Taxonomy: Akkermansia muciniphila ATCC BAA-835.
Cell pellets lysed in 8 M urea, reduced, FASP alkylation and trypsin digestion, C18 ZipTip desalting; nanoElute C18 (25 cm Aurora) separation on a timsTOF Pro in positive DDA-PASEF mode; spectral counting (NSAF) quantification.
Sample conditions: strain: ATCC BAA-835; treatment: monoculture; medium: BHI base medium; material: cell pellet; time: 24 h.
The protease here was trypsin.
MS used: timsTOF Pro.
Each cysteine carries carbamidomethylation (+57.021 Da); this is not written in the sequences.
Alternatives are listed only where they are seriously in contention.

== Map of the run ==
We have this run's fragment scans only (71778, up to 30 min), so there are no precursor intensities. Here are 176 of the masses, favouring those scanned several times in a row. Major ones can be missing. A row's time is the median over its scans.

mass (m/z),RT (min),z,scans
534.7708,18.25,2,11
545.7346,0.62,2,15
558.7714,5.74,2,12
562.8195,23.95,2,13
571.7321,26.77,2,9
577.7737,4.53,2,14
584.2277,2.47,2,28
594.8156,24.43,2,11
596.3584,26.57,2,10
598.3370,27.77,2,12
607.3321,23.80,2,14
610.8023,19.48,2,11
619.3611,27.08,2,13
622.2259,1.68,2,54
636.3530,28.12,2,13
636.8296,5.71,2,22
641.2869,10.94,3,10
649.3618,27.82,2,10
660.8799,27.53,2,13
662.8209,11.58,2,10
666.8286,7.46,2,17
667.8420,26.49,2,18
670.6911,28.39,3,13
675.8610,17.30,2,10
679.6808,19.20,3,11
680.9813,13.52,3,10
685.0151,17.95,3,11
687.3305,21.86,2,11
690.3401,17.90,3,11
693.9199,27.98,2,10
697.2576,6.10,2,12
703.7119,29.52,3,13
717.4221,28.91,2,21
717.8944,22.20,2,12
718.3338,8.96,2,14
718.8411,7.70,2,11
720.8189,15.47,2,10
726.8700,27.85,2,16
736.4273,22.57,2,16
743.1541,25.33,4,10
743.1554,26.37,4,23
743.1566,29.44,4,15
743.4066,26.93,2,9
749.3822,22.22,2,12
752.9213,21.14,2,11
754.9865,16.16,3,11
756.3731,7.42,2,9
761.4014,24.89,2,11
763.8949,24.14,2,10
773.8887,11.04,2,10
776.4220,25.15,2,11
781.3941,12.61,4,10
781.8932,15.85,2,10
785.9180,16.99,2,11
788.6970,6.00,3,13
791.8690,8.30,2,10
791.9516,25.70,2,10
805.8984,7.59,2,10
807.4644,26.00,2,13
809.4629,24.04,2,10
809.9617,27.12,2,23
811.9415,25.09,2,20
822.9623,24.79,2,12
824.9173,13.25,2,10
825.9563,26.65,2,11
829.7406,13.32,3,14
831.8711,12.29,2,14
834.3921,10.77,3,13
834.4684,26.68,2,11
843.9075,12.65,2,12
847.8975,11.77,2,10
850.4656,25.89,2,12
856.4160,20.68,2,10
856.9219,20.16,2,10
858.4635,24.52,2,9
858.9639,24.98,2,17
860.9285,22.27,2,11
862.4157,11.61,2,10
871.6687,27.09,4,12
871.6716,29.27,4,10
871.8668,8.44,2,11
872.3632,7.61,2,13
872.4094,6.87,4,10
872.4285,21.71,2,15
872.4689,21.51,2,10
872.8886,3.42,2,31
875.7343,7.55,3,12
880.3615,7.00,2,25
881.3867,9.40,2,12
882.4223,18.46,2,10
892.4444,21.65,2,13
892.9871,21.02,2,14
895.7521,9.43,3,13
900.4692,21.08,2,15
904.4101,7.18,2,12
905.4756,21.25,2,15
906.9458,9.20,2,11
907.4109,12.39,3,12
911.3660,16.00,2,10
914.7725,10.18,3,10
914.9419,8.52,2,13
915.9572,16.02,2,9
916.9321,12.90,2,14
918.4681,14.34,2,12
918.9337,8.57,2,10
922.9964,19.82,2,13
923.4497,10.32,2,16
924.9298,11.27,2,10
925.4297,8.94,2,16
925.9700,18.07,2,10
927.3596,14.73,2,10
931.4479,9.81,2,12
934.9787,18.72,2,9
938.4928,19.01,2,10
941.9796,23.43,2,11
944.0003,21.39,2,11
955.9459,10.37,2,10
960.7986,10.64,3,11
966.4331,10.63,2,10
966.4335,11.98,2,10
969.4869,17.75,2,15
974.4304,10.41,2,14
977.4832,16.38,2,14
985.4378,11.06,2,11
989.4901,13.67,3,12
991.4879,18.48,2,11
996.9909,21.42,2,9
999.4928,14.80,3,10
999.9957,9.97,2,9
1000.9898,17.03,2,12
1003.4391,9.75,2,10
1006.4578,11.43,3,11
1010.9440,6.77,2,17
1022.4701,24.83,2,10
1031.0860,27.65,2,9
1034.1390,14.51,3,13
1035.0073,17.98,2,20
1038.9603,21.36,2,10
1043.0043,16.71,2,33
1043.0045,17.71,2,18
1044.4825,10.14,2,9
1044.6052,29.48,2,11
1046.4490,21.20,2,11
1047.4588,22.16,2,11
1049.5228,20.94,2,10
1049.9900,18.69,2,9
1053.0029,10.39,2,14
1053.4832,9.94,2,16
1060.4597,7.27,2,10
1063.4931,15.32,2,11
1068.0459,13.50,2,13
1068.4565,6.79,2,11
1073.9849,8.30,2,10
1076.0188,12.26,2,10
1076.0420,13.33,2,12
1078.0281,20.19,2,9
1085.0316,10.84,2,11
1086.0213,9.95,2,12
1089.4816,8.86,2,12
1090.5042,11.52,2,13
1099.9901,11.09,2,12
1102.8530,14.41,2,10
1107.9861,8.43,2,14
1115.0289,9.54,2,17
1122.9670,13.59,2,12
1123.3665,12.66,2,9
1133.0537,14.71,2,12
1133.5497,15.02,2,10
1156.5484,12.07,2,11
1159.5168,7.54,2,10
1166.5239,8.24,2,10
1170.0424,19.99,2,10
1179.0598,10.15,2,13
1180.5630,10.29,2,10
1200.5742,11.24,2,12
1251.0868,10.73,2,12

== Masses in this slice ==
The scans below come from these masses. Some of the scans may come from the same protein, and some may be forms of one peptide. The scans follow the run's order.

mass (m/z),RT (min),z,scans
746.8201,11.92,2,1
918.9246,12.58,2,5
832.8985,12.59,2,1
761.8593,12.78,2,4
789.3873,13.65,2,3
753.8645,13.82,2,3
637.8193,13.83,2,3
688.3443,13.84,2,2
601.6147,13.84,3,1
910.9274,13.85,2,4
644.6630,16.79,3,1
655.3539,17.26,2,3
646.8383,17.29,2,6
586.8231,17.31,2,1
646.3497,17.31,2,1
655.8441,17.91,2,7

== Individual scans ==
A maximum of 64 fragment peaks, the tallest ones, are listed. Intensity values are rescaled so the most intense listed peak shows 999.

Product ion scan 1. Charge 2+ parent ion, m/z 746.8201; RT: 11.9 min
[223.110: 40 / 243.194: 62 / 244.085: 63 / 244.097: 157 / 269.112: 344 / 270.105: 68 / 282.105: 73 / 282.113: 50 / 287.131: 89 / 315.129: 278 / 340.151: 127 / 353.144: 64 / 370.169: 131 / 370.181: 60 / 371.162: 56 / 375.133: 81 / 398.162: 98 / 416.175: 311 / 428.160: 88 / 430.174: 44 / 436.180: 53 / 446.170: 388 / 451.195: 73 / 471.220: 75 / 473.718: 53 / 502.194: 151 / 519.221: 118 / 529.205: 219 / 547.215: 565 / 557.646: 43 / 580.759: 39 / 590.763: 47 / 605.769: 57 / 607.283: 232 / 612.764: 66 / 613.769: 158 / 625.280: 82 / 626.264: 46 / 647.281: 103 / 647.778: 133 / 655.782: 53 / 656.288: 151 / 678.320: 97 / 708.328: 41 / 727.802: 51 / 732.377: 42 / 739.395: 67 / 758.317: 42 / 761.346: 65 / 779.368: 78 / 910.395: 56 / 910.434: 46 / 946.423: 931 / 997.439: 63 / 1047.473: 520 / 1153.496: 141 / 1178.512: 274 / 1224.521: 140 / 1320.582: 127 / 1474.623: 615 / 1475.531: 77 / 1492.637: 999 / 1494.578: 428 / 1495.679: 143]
Labelled peaks:
| m/z | ion |
|---|---|
| 244.10 | b_3 |
| 269.11 | y_2 |
| 315.13 | b_4 |
| 340.15 | y_3 |
| 428.16 | b_5-H2O |
| 446.17 | b_5 |
| 451.20 | int(PSHE) |
| 473.72 | y_9^2 |
| 519.22 | a_6 |
| 529.21 | b_6-H2O |
| 547.22 | b_6 |
| 580.76 | y_11-H2O^2 |
| 607.28 | int(PSHEGV) |
| 612.76 | b_13^2 |
| 625.28 | y_6 |
| 626.26 | b_7-H2O |
| 647.28 | b_14-H2O^2 |
| 647.78 | b_14-H2O^2 M+1 |
| 656.29 | b_14^2 |
| 946.42 | y_9 |
| 1047.47 | y_10 |
| 1153.50 | b_12 |
| 1178.51 | y_11 |
| 1224.52 | b_13 |
| 1320.58 | y_13 |
| 1492.64 | parent |
Rank 1: GDAAMTPSHEGVASY - 99%
From: Alkyl hydroperoxide reductase/ Thiol specific antioxidant/ Mal allergen (Amuc_1321, B2UKM2)

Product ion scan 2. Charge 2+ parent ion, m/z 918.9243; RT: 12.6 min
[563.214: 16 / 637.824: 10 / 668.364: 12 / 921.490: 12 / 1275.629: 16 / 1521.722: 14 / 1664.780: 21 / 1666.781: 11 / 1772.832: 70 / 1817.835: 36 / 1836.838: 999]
Labelled peaks:
| m/z | ion |
|---|---|
| 563.21 | b_6 |
| 637.82 | y_12^2 |
| 668.36 | y_6 |
| 1664.78 | y_16 |
| 1836.84 | parent |
Rank 1: GDAAM[Oxidation]TPSHEGVASYLSK - 60%
From: Alkyl hydroperoxide reductase/ Thiol specific antioxidant/ Mal allergen (Amuc_1321, B2UKM2), if the peptide is right

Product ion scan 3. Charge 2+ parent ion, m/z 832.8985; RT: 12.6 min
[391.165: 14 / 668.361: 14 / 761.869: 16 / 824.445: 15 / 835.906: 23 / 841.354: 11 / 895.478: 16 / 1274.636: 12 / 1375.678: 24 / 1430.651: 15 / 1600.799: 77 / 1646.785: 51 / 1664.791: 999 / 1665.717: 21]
Labelled peaks:
| m/z | ion |
|---|---|
| 391.17 | b_4 |
| 668.36 | y_6 |
| 761.87 | y_14^2 |
| 824.45 | y_8 |
| 841.35 | b_8 |
| 1274.64 | y_12 |
| 1375.68 | y_13 |
| 1664.79 | parent |
Rank 1: AAM[Oxidation]TPSHEGVASYLSK - 90%
From: Alkyl hydroperoxide reductase/ Thiol specific antioxidant/ Mal allergen (Amuc_1321, B2UKM2)

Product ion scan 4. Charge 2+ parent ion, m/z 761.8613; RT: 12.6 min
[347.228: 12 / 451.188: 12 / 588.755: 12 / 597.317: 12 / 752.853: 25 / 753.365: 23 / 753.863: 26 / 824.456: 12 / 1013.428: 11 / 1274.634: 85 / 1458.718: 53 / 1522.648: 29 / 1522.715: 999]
Labelled peaks:
| m/z | ion |
|---|---|
| 347.23 | y_3 |
| 588.76 | b_11^2 |
| 597.32 | y_5 |
| 752.85 | parent-H2O^2 |
| 753.37 | parent-NH3^2 |
| 753.86 | parent-NH3^2 M+1 |
| 824.46 | y_8 |
| 1013.43 | b_10 |
| 1274.63 | y_12 |
| 1522.72 | parent |
Rank 1: M[Oxidation]TPSHEGVASYLSK - 90%
From: Alkyl hydroperoxide reductase/ Thiol specific antioxidant/ Mal allergen (Amuc_1321, B2UKM2)

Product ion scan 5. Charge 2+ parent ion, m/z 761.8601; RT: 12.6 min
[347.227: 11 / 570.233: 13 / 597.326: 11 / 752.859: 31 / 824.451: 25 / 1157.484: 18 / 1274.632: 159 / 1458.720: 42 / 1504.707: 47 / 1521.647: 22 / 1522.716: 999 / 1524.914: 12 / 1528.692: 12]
Same precursor as scan 4 and at about the same time. The peaks in common include scan 4's y_3, y_5, y_8 and y_12.
Labelled peaks:
| m/z | ion |
|---|---|
| 347.23 | y_3 |
| 570.23 | b_5 |
| 597.33 | y_5 |
| 752.86 | parent-H2O^2 |
| 824.45 | y_8 |
| 1274.63 | y_12 |
| 1522.72 | parent |
Rank 1: M[Oxidation]TPSHEGVASYLSK - 90%
From: Alkyl hydroperoxide reductase/ Thiol specific antioxidant/ Mal allergen (Amuc_1321, B2UKM2)

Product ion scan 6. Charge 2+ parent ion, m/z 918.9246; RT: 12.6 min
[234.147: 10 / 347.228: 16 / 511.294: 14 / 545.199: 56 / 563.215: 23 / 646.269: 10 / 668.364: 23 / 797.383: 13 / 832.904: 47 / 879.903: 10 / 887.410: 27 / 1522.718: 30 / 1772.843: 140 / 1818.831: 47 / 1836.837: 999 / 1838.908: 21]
Labelled peaks:
| m/z | ion |
|---|---|
| 234.15 | y_2 |
| 347.23 | y_3 |
| 545.20 | b_6-H2O |
| 563.22 | b_6 |
| 668.36 | y_6 |
| 797.38 | y_15^2 |
| 832.90 | y_16^2 |
| 1522.72 | y_14 |
| 1836.84 | parent |
Rank 1: GDAAM[Oxidation]TPSHEGVASYLSK - 90%
From: Alkyl hydroperoxide reductase/ Thiol specific antioxidant/ Mal allergen (Amuc_1321, B2UKM2)

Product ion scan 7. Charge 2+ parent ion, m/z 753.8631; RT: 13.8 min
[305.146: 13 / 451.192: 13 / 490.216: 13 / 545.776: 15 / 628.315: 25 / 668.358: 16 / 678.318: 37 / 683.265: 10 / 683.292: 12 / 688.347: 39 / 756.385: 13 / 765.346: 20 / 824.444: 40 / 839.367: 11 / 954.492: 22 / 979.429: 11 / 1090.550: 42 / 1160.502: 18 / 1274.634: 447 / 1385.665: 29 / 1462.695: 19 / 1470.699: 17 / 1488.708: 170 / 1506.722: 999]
Compared with scan 3, the neutral mass is about 158.07 Da lighter. Recurring here: scan 3's y_6, y_8 and y_12. Shifted by that mass: that scan's b_8 to 683.29 (b_6 here).
Labelled peaks:
| m/z | ion |
|---|---|
| 451.19 | int(PSHE) |
| 490.22 | b_10-H2O^2 |
| 545.78 | y_10^2 |
| 668.36 | y_6 |
| 683.29 | b_6 |
| 688.35 | y_13^2 |
| 824.44 | y_8 |
| 839.37 | b_8 |
| 979.43 | b_10-H2O |
| 1090.55 | y_10 |
| 1160.50 | b_11 |
| 1274.63 | y_12 |
| 1506.72 | parent |
Rank 1: MTPSHEGVASYLSK - 90%
From: Alkyl hydroperoxide reductase/ Thiol specific antioxidant/ Mal allergen (Amuc_1321, B2UKM2)

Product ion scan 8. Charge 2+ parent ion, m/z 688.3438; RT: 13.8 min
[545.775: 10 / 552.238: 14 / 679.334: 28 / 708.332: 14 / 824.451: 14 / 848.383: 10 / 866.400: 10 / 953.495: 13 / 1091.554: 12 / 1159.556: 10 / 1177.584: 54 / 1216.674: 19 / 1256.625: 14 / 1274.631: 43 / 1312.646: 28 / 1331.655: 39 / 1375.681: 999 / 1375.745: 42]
Compared with scan 7, the neutral mass is about 131.04 Da lighter. The peaks in common include that scan's y_8, y_10^2 and y_12. Shifted by that mass: that scan's b_8 to 708.33 (b_7 here).
Labelled peaks:
| m/z | ion |
|---|---|
| 545.78 | y_10^2 |
| 552.24 | b_5 |
| 679.33 | parent-H2O^2 |
| 708.33 | b_7 |
| 824.45 | y_8 |
| 848.38 | b_9-H2O |
| 866.40 | b_9 |
| 953.50 | y_9 |
| 1177.58 | y_11 |
| 1256.63 | y_12-H2O |
| 1274.63 | y_12 |
| 1375.68 | parent |
Rank 1: TPSHEGVASYLSK - 99%
From: Alkyl hydroperoxide reductase/ Thiol specific antioxidant/ Mal allergen (Amuc_1321, B2UKM2)

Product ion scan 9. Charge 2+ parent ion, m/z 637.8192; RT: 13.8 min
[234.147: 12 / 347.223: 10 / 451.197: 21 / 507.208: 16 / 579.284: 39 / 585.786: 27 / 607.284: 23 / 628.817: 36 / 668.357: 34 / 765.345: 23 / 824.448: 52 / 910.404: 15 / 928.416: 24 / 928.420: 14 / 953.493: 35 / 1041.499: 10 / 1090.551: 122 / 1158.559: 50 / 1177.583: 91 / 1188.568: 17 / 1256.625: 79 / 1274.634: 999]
Relative to scan 8, the neutral mass is about 101.05 Da lighter. Shared peaks include that scan's y_8, y_9 and y_11. Moved by the same mass: that scan's b_5 to 451.20 (b_4 here), b_7 to 607.28 (b_6 here), b_9 to 765.35 (b_8 here).
Labelled peaks:
| m/z | ion |
|---|---|
| 234.15 | y_2 |
| 347.22 | y_3 |
| 451.20 | b_4 |
| 579.28 | a_6 |
| 607.28 | b_6 |
| 628.82 | parent-H2O^2 |
| 668.36 | y_6 |
| 765.35 | b_8 |
| 824.45 | y_8 |
| 910.40 | b_9-H2O |
| 928.42 | b_9 |
| 953.49 | y_9 |
| 1041.50 | b_10 |
| 1090.55 | y_10 |
| 1177.58 | y_11 |
| 1274.63 | parent |
Rank 1: PSHEGVASYLSK - 99%
From: Alkyl hydroperoxide reductase/ Thiol specific antioxidant/ Mal allergen (Amuc_1321, B2UKM2)

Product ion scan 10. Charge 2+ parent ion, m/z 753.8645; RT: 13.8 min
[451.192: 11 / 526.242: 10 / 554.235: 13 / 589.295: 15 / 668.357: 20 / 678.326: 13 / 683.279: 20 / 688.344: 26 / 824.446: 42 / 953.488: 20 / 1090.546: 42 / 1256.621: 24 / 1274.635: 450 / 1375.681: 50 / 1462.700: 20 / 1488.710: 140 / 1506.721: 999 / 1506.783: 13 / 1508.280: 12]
The same precursor as scan 7 and at about the same time. Recurring here: scan 7's b_6, y_6, y_8, y_10, y_12 and y_13^2.
Labelled peaks:
| m/z | ion |
|---|---|
| 451.19 | int(PSHE) |
| 526.24 | a_5 |
| 554.24 | b_5 |
| 589.30 | y_11^2 |
| 668.36 | y_6 |
| 683.28 | b_6 |
| 688.34 | y_13^2 |
| 824.45 | y_8 |
| 953.49 | y_9 |
| 1090.55 | y_10 |
| 1256.62 | y_12-H2O |
| 1274.64 | y_12 |
| 1375.68 | y_13 |
| 1506.72 | parent |
Rank 1: MTPSHEGVASYLSK - 99%
From: Alkyl hydroperoxide reductase/ Thiol specific antioxidant/ Mal allergen (Amuc_1321, B2UKM2)

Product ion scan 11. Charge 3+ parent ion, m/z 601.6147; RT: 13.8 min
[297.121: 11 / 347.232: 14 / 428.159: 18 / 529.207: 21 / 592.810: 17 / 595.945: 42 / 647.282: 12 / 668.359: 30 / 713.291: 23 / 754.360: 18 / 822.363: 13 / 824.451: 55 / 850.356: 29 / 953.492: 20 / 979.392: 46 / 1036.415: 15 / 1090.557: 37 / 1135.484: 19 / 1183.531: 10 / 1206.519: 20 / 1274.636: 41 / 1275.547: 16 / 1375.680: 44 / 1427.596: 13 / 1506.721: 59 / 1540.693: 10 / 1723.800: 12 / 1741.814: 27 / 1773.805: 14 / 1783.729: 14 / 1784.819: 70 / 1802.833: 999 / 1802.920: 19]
Compared with scan 6, this peptide measures about 34.01 Da lighter. Shared peaks include scan 6's y_3 and y_6. Shifted by that mass: that scan's b_6 to 529.21.
Labelled peaks:
| m/z | ion |
|---|---|
| 297.12 | b_4 |
| 347.23 | y_3 |
| 428.16 | b_5 |
| 529.21 | b_6 |
| 595.95 | parent-NH3^3 |
| 647.28 | b_14^2 |
| 668.36 | y_6 |
| 713.29 | b_8 |
| 824.45 | y_8 |
| 850.36 | b_9 |
| 953.49 | y_9 |
| 979.39 | b_10 |
| 1036.42 | b_11 |
| 1090.56 | y_10 |
| 1135.48 | b_12 |
| 1206.52 | b_13 |
| 1274.64 | y_12 |
| 1275.55 | b_14-H2O |
| 1375.68 | y_13 |
| 1506.72 | y_14 |
| 1802.83 | parent |
Rank 1: GD[Dehydrated]AAMTPSHEGVASYLSK - 85%
From: Alkyl hydroperoxide reductase/ Thiol specific antioxidant/ Mal allergen (Amuc_1321, B2UKM2)

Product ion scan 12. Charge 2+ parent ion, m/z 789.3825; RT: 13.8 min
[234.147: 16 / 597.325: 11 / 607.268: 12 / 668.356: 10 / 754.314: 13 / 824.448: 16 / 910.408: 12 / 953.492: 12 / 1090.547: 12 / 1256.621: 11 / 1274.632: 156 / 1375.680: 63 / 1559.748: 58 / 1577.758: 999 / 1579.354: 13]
Relative to scan 10, the neutral mass is about 71.04 Da heavier. The peaks in common include that scan's y_6, y_8, y_9, y_10, y_12 and y_13. Shifted by that mass: scan 10's b_6 to 754.31 (b_7 here).
Labelled peaks:
| m/z | ion |
|---|---|
| 234.15 | y_2 |
| 597.33 | y_5 |
| 607.27 | b_6-H2O |
| 668.36 | y_6 |
| 754.31 | b_7 |
| 824.45 | y_8 |
| 910.41 | b_9 |
| 953.49 | y_9 |
| 1090.55 | y_10 |
| 1256.62 | y_12-H2O |
| 1274.63 | y_12 |
| 1375.68 | y_13 |
| 1577.76 | parent |
Rank 1: AMTPSHEGVASYLSK - 99%
From: Alkyl hydroperoxide reductase/ Thiol specific antioxidant/ Mal allergen (Amuc_1321, B2UKM2)

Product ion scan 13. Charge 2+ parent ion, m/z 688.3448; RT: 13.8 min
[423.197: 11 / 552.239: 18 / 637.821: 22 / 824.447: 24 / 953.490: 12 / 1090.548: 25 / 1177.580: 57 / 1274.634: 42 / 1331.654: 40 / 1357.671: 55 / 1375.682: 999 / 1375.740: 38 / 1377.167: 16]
Same precursor as scan 8 and at about the same time. Shared peaks include that scan's b_5, y_8, y_9, y_11 and y_12.
Labelled peaks:
| m/z | ion |
|---|---|
| 423.20 | b_4 |
| 552.24 | b_5 |
| 637.82 | y_12^2 |
| 824.45 | y_8 |
| 953.49 | y_9 |
| 1090.55 | y_10 |
| 1177.58 | y_11 |
| 1274.63 | y_12 |
| 1375.68 | parent |
Rank 1: TPSHEGVASYLSK - 90%
From: Alkyl hydroperoxide reductase/ Thiol specific antioxidant/ Mal allergen (Amuc_1321, B2UKM2)

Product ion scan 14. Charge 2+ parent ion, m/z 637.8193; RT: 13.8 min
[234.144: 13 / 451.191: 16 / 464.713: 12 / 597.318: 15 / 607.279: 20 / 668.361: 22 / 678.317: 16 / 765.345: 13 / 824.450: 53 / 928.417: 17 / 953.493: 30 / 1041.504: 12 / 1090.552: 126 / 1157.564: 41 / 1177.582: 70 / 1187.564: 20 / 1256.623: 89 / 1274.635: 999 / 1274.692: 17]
The same precursor as scan 9 and at about the same time. The peaks in common include scan 9's b_9, b_10, y_2, y_6, y_8, y_9, y_10 and y_11.
Labelled peaks:
| m/z | ion |
|---|---|
| 234.14 | y_2 |
| 451.19 | b_4 |
| 464.71 | b_9^2 |
| 597.32 | y_5 |
| 607.28 | b_6 |
| 668.36 | y_6 |
| 678.32 | b_7 |
| 765.35 | b_8 |
| 824.45 | y_8 |
| 928.42 | b_9 |
| 953.49 | y_9 |
| 1041.50 | b_10 |
| 1090.55 | y_10 |
| 1177.58 | y_11 |
| 1274.64 | parent |
Rank 1: PSHEGVASYLSK - 99%
From: Alkyl hydroperoxide reductase/ Thiol specific antioxidant/ Mal allergen (Amuc_1321, B2UKM2)

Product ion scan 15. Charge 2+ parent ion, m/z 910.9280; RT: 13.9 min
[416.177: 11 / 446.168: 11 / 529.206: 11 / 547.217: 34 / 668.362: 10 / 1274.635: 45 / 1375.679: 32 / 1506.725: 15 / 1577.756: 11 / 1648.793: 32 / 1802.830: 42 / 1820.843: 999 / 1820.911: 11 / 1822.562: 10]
Relative to scan 6, the neutral mass is about 15.99 Da lighter. Shared peaks include that scan's y_6. Shifted by that mass: scan 6's b_6 to 547.22, y_14 to 1506.73.
Labelled peaks:
| m/z | ion |
|---|---|
| 446.17 | b_5 |
| 529.21 | b_6-H2O |
| 547.22 | b_6 |
| 668.36 | y_6 |
| 1274.64 | y_12 |
| 1375.68 | y_13 |
| 1506.73 | y_14 |
| 1577.76 | y_15 |
| 1648.79 | y_16 |
| 1820.84 | parent |
Rank 1: GDAAMTPSHEGVASYLSK - 90%
From: Alkyl hydroperoxide reductase/ Thiol specific antioxidant/ Mal allergen (Amuc_1321, B2UKM2)

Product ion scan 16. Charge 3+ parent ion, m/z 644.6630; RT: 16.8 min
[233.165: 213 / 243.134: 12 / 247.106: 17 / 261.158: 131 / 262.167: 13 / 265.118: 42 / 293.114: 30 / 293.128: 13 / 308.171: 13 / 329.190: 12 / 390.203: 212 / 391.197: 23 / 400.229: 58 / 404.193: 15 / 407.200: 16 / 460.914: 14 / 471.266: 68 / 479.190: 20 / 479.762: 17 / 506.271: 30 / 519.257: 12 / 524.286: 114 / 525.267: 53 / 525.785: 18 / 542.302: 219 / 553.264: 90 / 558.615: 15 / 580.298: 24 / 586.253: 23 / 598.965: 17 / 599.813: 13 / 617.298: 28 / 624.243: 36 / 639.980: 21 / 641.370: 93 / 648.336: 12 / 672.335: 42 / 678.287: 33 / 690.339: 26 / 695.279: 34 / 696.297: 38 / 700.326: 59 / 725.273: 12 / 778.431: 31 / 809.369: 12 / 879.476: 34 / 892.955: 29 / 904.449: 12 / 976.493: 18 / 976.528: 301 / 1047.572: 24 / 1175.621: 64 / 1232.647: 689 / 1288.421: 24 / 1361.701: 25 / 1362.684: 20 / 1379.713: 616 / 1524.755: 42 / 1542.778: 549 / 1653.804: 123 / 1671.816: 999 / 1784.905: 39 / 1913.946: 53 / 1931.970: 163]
Labelled peaks: none made
Rank 1: none found

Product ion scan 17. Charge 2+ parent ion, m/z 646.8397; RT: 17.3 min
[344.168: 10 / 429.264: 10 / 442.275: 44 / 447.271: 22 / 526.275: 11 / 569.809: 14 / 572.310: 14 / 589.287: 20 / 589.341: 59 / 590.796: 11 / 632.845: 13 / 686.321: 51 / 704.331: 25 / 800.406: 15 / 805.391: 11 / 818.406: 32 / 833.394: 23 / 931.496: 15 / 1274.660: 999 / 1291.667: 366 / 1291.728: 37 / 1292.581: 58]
Labelled peaks:
| m/z | ion |
|---|---|
| 344.17 | b_3-H2O |
| 442.28 | y_4 |
| 572.31 | y_5-NH3 |
| 589.34 | y_5 |
| 686.32 | b_6-H2O |
| 704.33 | b_6 |
| 800.41 | y_7-H2O |
| 818.41 | y_7 |
| 833.39 | b_7-H2O |
| 931.50 | y_8 |
Rank 1: HQ[Ammonia-loss]LINDFPLGR - 40%
From: Alkyl hydroperoxide reductase/ Thiol specific antioxidant/ Mal allergen (Amuc_1321, B2UKM2), if the peptide is right

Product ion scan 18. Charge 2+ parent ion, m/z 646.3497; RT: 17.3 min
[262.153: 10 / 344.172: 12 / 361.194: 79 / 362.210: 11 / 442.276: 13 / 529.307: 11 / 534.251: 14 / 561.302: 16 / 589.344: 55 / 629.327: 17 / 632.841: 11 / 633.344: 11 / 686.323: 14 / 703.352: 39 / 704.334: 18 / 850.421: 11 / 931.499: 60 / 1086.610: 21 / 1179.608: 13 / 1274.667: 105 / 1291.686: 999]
Labelled peaks: none made
Rank 1: not identified

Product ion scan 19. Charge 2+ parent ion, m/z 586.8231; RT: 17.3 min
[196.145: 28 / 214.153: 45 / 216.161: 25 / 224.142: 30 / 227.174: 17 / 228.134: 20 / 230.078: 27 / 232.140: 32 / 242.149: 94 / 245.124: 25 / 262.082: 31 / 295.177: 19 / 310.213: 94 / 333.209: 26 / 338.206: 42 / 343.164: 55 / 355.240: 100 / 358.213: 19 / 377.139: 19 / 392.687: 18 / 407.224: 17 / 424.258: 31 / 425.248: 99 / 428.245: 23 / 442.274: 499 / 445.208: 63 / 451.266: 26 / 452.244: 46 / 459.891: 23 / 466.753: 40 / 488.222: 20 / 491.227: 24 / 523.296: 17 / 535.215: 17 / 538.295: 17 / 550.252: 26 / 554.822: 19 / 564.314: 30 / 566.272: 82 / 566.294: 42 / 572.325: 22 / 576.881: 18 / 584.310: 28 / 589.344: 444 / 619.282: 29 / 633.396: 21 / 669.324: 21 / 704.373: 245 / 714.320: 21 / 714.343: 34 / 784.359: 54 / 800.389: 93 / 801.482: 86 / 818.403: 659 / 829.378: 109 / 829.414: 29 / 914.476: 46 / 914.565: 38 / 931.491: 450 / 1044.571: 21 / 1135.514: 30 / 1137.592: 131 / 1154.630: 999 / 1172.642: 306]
Labelled peaks:
| m/z | ion |
|---|---|
| 214.15 | a_2 |
| 224.14 | b_2-H2O |
| 227.17 | int(LI) |
| 228.13 | int(IN) |
| 230.08 | int(ND) |
| 232.14 | y_2 |
| 242.15 | b_2 |
| 295.18 | y_5^2 |
| 338.21 | b_3-NH3 |
| 355.24 | b_3 |
| 358.21 | int(FPL) |
| 425.25 | y_4-NH3 |
| 442.27 | y_4 |
| 451.27 | b_4-H2O |
| 452.24 | b_4-NH3 |
| 566.29 | b_5-H2O |
| 572.33 | y_5-NH3 |
| 584.31 | b_5 |
| 589.34 | y_5 |
| 704.37 | y_6 |
| 714.34 | b_6-NH3 |
| 800.39 | y_7-H2O |
| 818.40 | y_7 |
| 914.48 | y_8-NH3 |
| 931.49 | y_8 |
| 1044.57 | y_9 |
| 1172.64 | parent |
Rank 1: QLINDFPLGR - 99%
From: Alkyl hydroperoxide reductase/ Thiol specific antioxidant/ Mal allergen (Amuc_1321, B2UKM2)

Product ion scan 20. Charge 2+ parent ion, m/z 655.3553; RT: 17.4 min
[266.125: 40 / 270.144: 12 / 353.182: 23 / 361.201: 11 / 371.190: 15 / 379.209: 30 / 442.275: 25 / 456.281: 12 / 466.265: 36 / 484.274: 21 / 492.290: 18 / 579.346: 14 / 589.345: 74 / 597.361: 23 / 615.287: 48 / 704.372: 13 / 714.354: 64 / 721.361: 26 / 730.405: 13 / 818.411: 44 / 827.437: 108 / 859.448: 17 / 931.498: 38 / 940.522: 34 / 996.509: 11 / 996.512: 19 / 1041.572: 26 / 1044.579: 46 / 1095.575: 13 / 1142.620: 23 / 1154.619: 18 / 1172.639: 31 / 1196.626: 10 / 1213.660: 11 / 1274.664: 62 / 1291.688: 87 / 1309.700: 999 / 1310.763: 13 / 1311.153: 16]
Compared with scan 19, the neutral mass is about 137.06 Da heavier. The peaks in common include that scan's y_4, y_5, y_6, y_7, y_8 and y_9. Shifted by that mass: scan 19's b_2 to 379.21 (b_3 here), b_5 to 721.36 (b_6 here).
Labelled peaks:
| m/z | ion |
|---|---|
| 266.13 | b_2 |
| 361.20 | b_3-H2O |
| 379.21 | b_3 |
| 442.28 | y_4 |
| 492.29 | b_4 |
| 589.35 | y_5 |
| 704.37 | y_6 |
| 721.36 | b_6 |
| 818.41 | y_7 |
| 931.50 | y_8 |
| 1044.58 | y_9 |
| 1154.62 | y_10-H2O |
| 1172.64 | y_10 |
| 1309.70 | parent |
Rank 1: HQLINDFPLGR - 99%
From: Alkyl hydroperoxide reductase/ Thiol specific antioxidant/ Mal allergen (Amuc_1321, B2UKM2)

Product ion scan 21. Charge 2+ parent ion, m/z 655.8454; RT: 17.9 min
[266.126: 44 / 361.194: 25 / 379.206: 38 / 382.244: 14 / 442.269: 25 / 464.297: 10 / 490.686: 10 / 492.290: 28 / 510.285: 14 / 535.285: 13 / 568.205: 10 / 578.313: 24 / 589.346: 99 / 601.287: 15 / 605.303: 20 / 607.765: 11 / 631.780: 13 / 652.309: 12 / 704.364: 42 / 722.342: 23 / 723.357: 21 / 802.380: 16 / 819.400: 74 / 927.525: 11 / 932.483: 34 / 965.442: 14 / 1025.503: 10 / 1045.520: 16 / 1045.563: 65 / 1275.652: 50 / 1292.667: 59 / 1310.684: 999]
Against scan 20, this peptide measures about 0.98 Da heavier. Recurring here: scan 20's b_2, b_3, b_4, y_4, y_5 and y_6. Shifted by that mass: that scan's b_6 to 722.34, y_7 to 819.40, y_8 to 932.48, y_9 to 1045.56.
Labelled peaks:
| m/z | ion |
|---|---|
| 266.13 | b_2 |
| 361.19 | b_3-H2O |
| 379.21 | b_3 |
| 442.27 | y_4 |
| 464.30 | a_4 |
| 492.29 | b_4 |
| 578.31 | y_10-H2O^2 |
| 589.35 | y_5 |
| 704.36 | y_6 |
| 722.34 | b_6 |
| 802.38 | y_7-NH3 |
| 819.40 | y_7 |
| 932.48 | y_8 |
| 1045.56 | y_9 |
| 1310.68 | parent |
Rank 1: HQLIN[Deamidated]DFPLGR - 99%
From: Alkyl hydroperoxide reductase/ Thiol specific antioxidant/ Mal allergen (Amuc_1321, B2UKM2)

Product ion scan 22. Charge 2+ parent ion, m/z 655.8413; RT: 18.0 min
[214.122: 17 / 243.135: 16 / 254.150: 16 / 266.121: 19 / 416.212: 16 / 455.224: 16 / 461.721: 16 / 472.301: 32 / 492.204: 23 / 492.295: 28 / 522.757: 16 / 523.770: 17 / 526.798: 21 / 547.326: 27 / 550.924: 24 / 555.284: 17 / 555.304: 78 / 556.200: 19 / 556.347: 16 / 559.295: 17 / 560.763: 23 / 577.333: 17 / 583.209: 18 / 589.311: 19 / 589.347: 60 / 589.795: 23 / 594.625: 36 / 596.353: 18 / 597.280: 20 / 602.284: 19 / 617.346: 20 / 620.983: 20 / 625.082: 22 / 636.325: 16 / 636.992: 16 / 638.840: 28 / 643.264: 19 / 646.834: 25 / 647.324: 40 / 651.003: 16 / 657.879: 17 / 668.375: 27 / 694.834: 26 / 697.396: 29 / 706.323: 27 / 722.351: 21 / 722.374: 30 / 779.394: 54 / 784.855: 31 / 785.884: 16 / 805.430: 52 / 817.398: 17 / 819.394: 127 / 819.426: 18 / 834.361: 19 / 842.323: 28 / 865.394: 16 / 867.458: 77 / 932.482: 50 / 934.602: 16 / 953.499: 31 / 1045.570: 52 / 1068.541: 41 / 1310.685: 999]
Labelled peaks:
| m/z | ion |
|---|---|
| 266.12 | b_2 |
| 492.30 | b_4 |
| 589.31 | b_5-H2O |
| 589.35 | y_5 |
| 646.83 | parent-H2O^2 |
| 647.32 | parent-NH3^2 |
| 722.35 | b_6 |
| 819.39 | y_7 |
| 932.48 | y_8 |
| 1045.57 | y_9 |
| 1310.69 | parent |
Rank 1: HQLIN[Deamidated]DFPLGR - 35%
From: Alkyl hydroperoxide reductase/ Thiol specific antioxidant/ Mal allergen (Amuc_1321, B2UKM2), if the peptide is right

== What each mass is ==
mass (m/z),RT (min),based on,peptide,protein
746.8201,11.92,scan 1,GDAAMTPSHEGVASY,Alkyl hydroperoxide reductase/ Thiol specific antioxidant/ Mal allergen (B2UKM2)
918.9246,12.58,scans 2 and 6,GDAAM[Oxidation]TPSHEGVASYLSK,Alkyl hydroperoxide reductase/ Thiol specific antioxidant/ Mal allergen (B2UKM2)
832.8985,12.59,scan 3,AAM[Oxidation]TPSHEGVASYLSK,Alkyl hydroperoxide reductase/ Thiol specific antioxidant/ Mal allergen (B2UKM2)
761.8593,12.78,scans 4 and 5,M[Oxidation]TPSHEGVASYLSK,Alkyl hydroperoxide reductase/ Thiol specific antioxidant/ Mal allergen (B2UKM2)
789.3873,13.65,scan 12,AMTPSHEGVASYLSK,Alkyl hydroperoxide reductase/ Thiol specific antioxidant/ Mal allergen (B2UKM2)
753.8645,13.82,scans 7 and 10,MTPSHEGVASYLSK,Alkyl hydroperoxide reductase/ Thiol specific antioxidant/ Mal allergen (B2UKM2)
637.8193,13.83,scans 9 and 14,PSHEGVASYLSK,Alkyl hydroperoxide reductase/ Thiol specific antioxidant/ Mal allergen (B2UKM2)
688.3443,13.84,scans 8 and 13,TPSHEGVASYLSK,Alkyl hydroperoxide reductase/ Thiol specific antioxidant/ Mal allergen (B2UKM2)
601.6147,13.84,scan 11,GD[Dehydrated]AAMTPSHEGVASYLSK,Alkyl hydroperoxide reductase/ Thiol specific antioxidant/ Mal allergen (B2UKM2)
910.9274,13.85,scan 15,GDAAMTPSHEGVASYLSK,Alkyl hydroperoxide reductase/ Thiol specific antioxidant/ Mal allergen (B2UKM2)
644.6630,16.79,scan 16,unlabelled,-
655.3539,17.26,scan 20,HQLINDFPLGR,Alkyl hydroperoxide reductase/ Thiol specific antioxidant/ Mal allergen (B2UKM2)
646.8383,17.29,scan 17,HQ[Ammonia-loss]LINDFPLGR (only a guess),"Alkyl hydroperoxide reductase/ Thiol specific antioxidant/ Mal allergen (B2UKM2), if the peptide is right"
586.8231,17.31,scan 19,QLINDFPLGR,Alkyl hydroperoxide reductase/ Thiol specific antioxidant/ Mal allergen (B2UKM2)
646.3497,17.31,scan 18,unlabelled,-
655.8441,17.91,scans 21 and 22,HQLIN[Deamidated]DFPLGR,Alkyl hydroperoxide reductase/ Thiol specific antioxidant/ Mal allergen (B2UKM2)

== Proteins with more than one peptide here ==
- Scans 1, 3, 4, 5, 6, 7, 8, 9, 10, 11, 12, 13, 14, 15, 19, 20 and 21: 9 peptides of Alkyl hydroperoxide reductase/ Thiol specific antioxidant/ Mal allergen (Amuc_1321, B2UKM2). These scans cover residues 151-161 and 190-207 of its 207 residues. Scans 2, 17 and 22 may belong here too.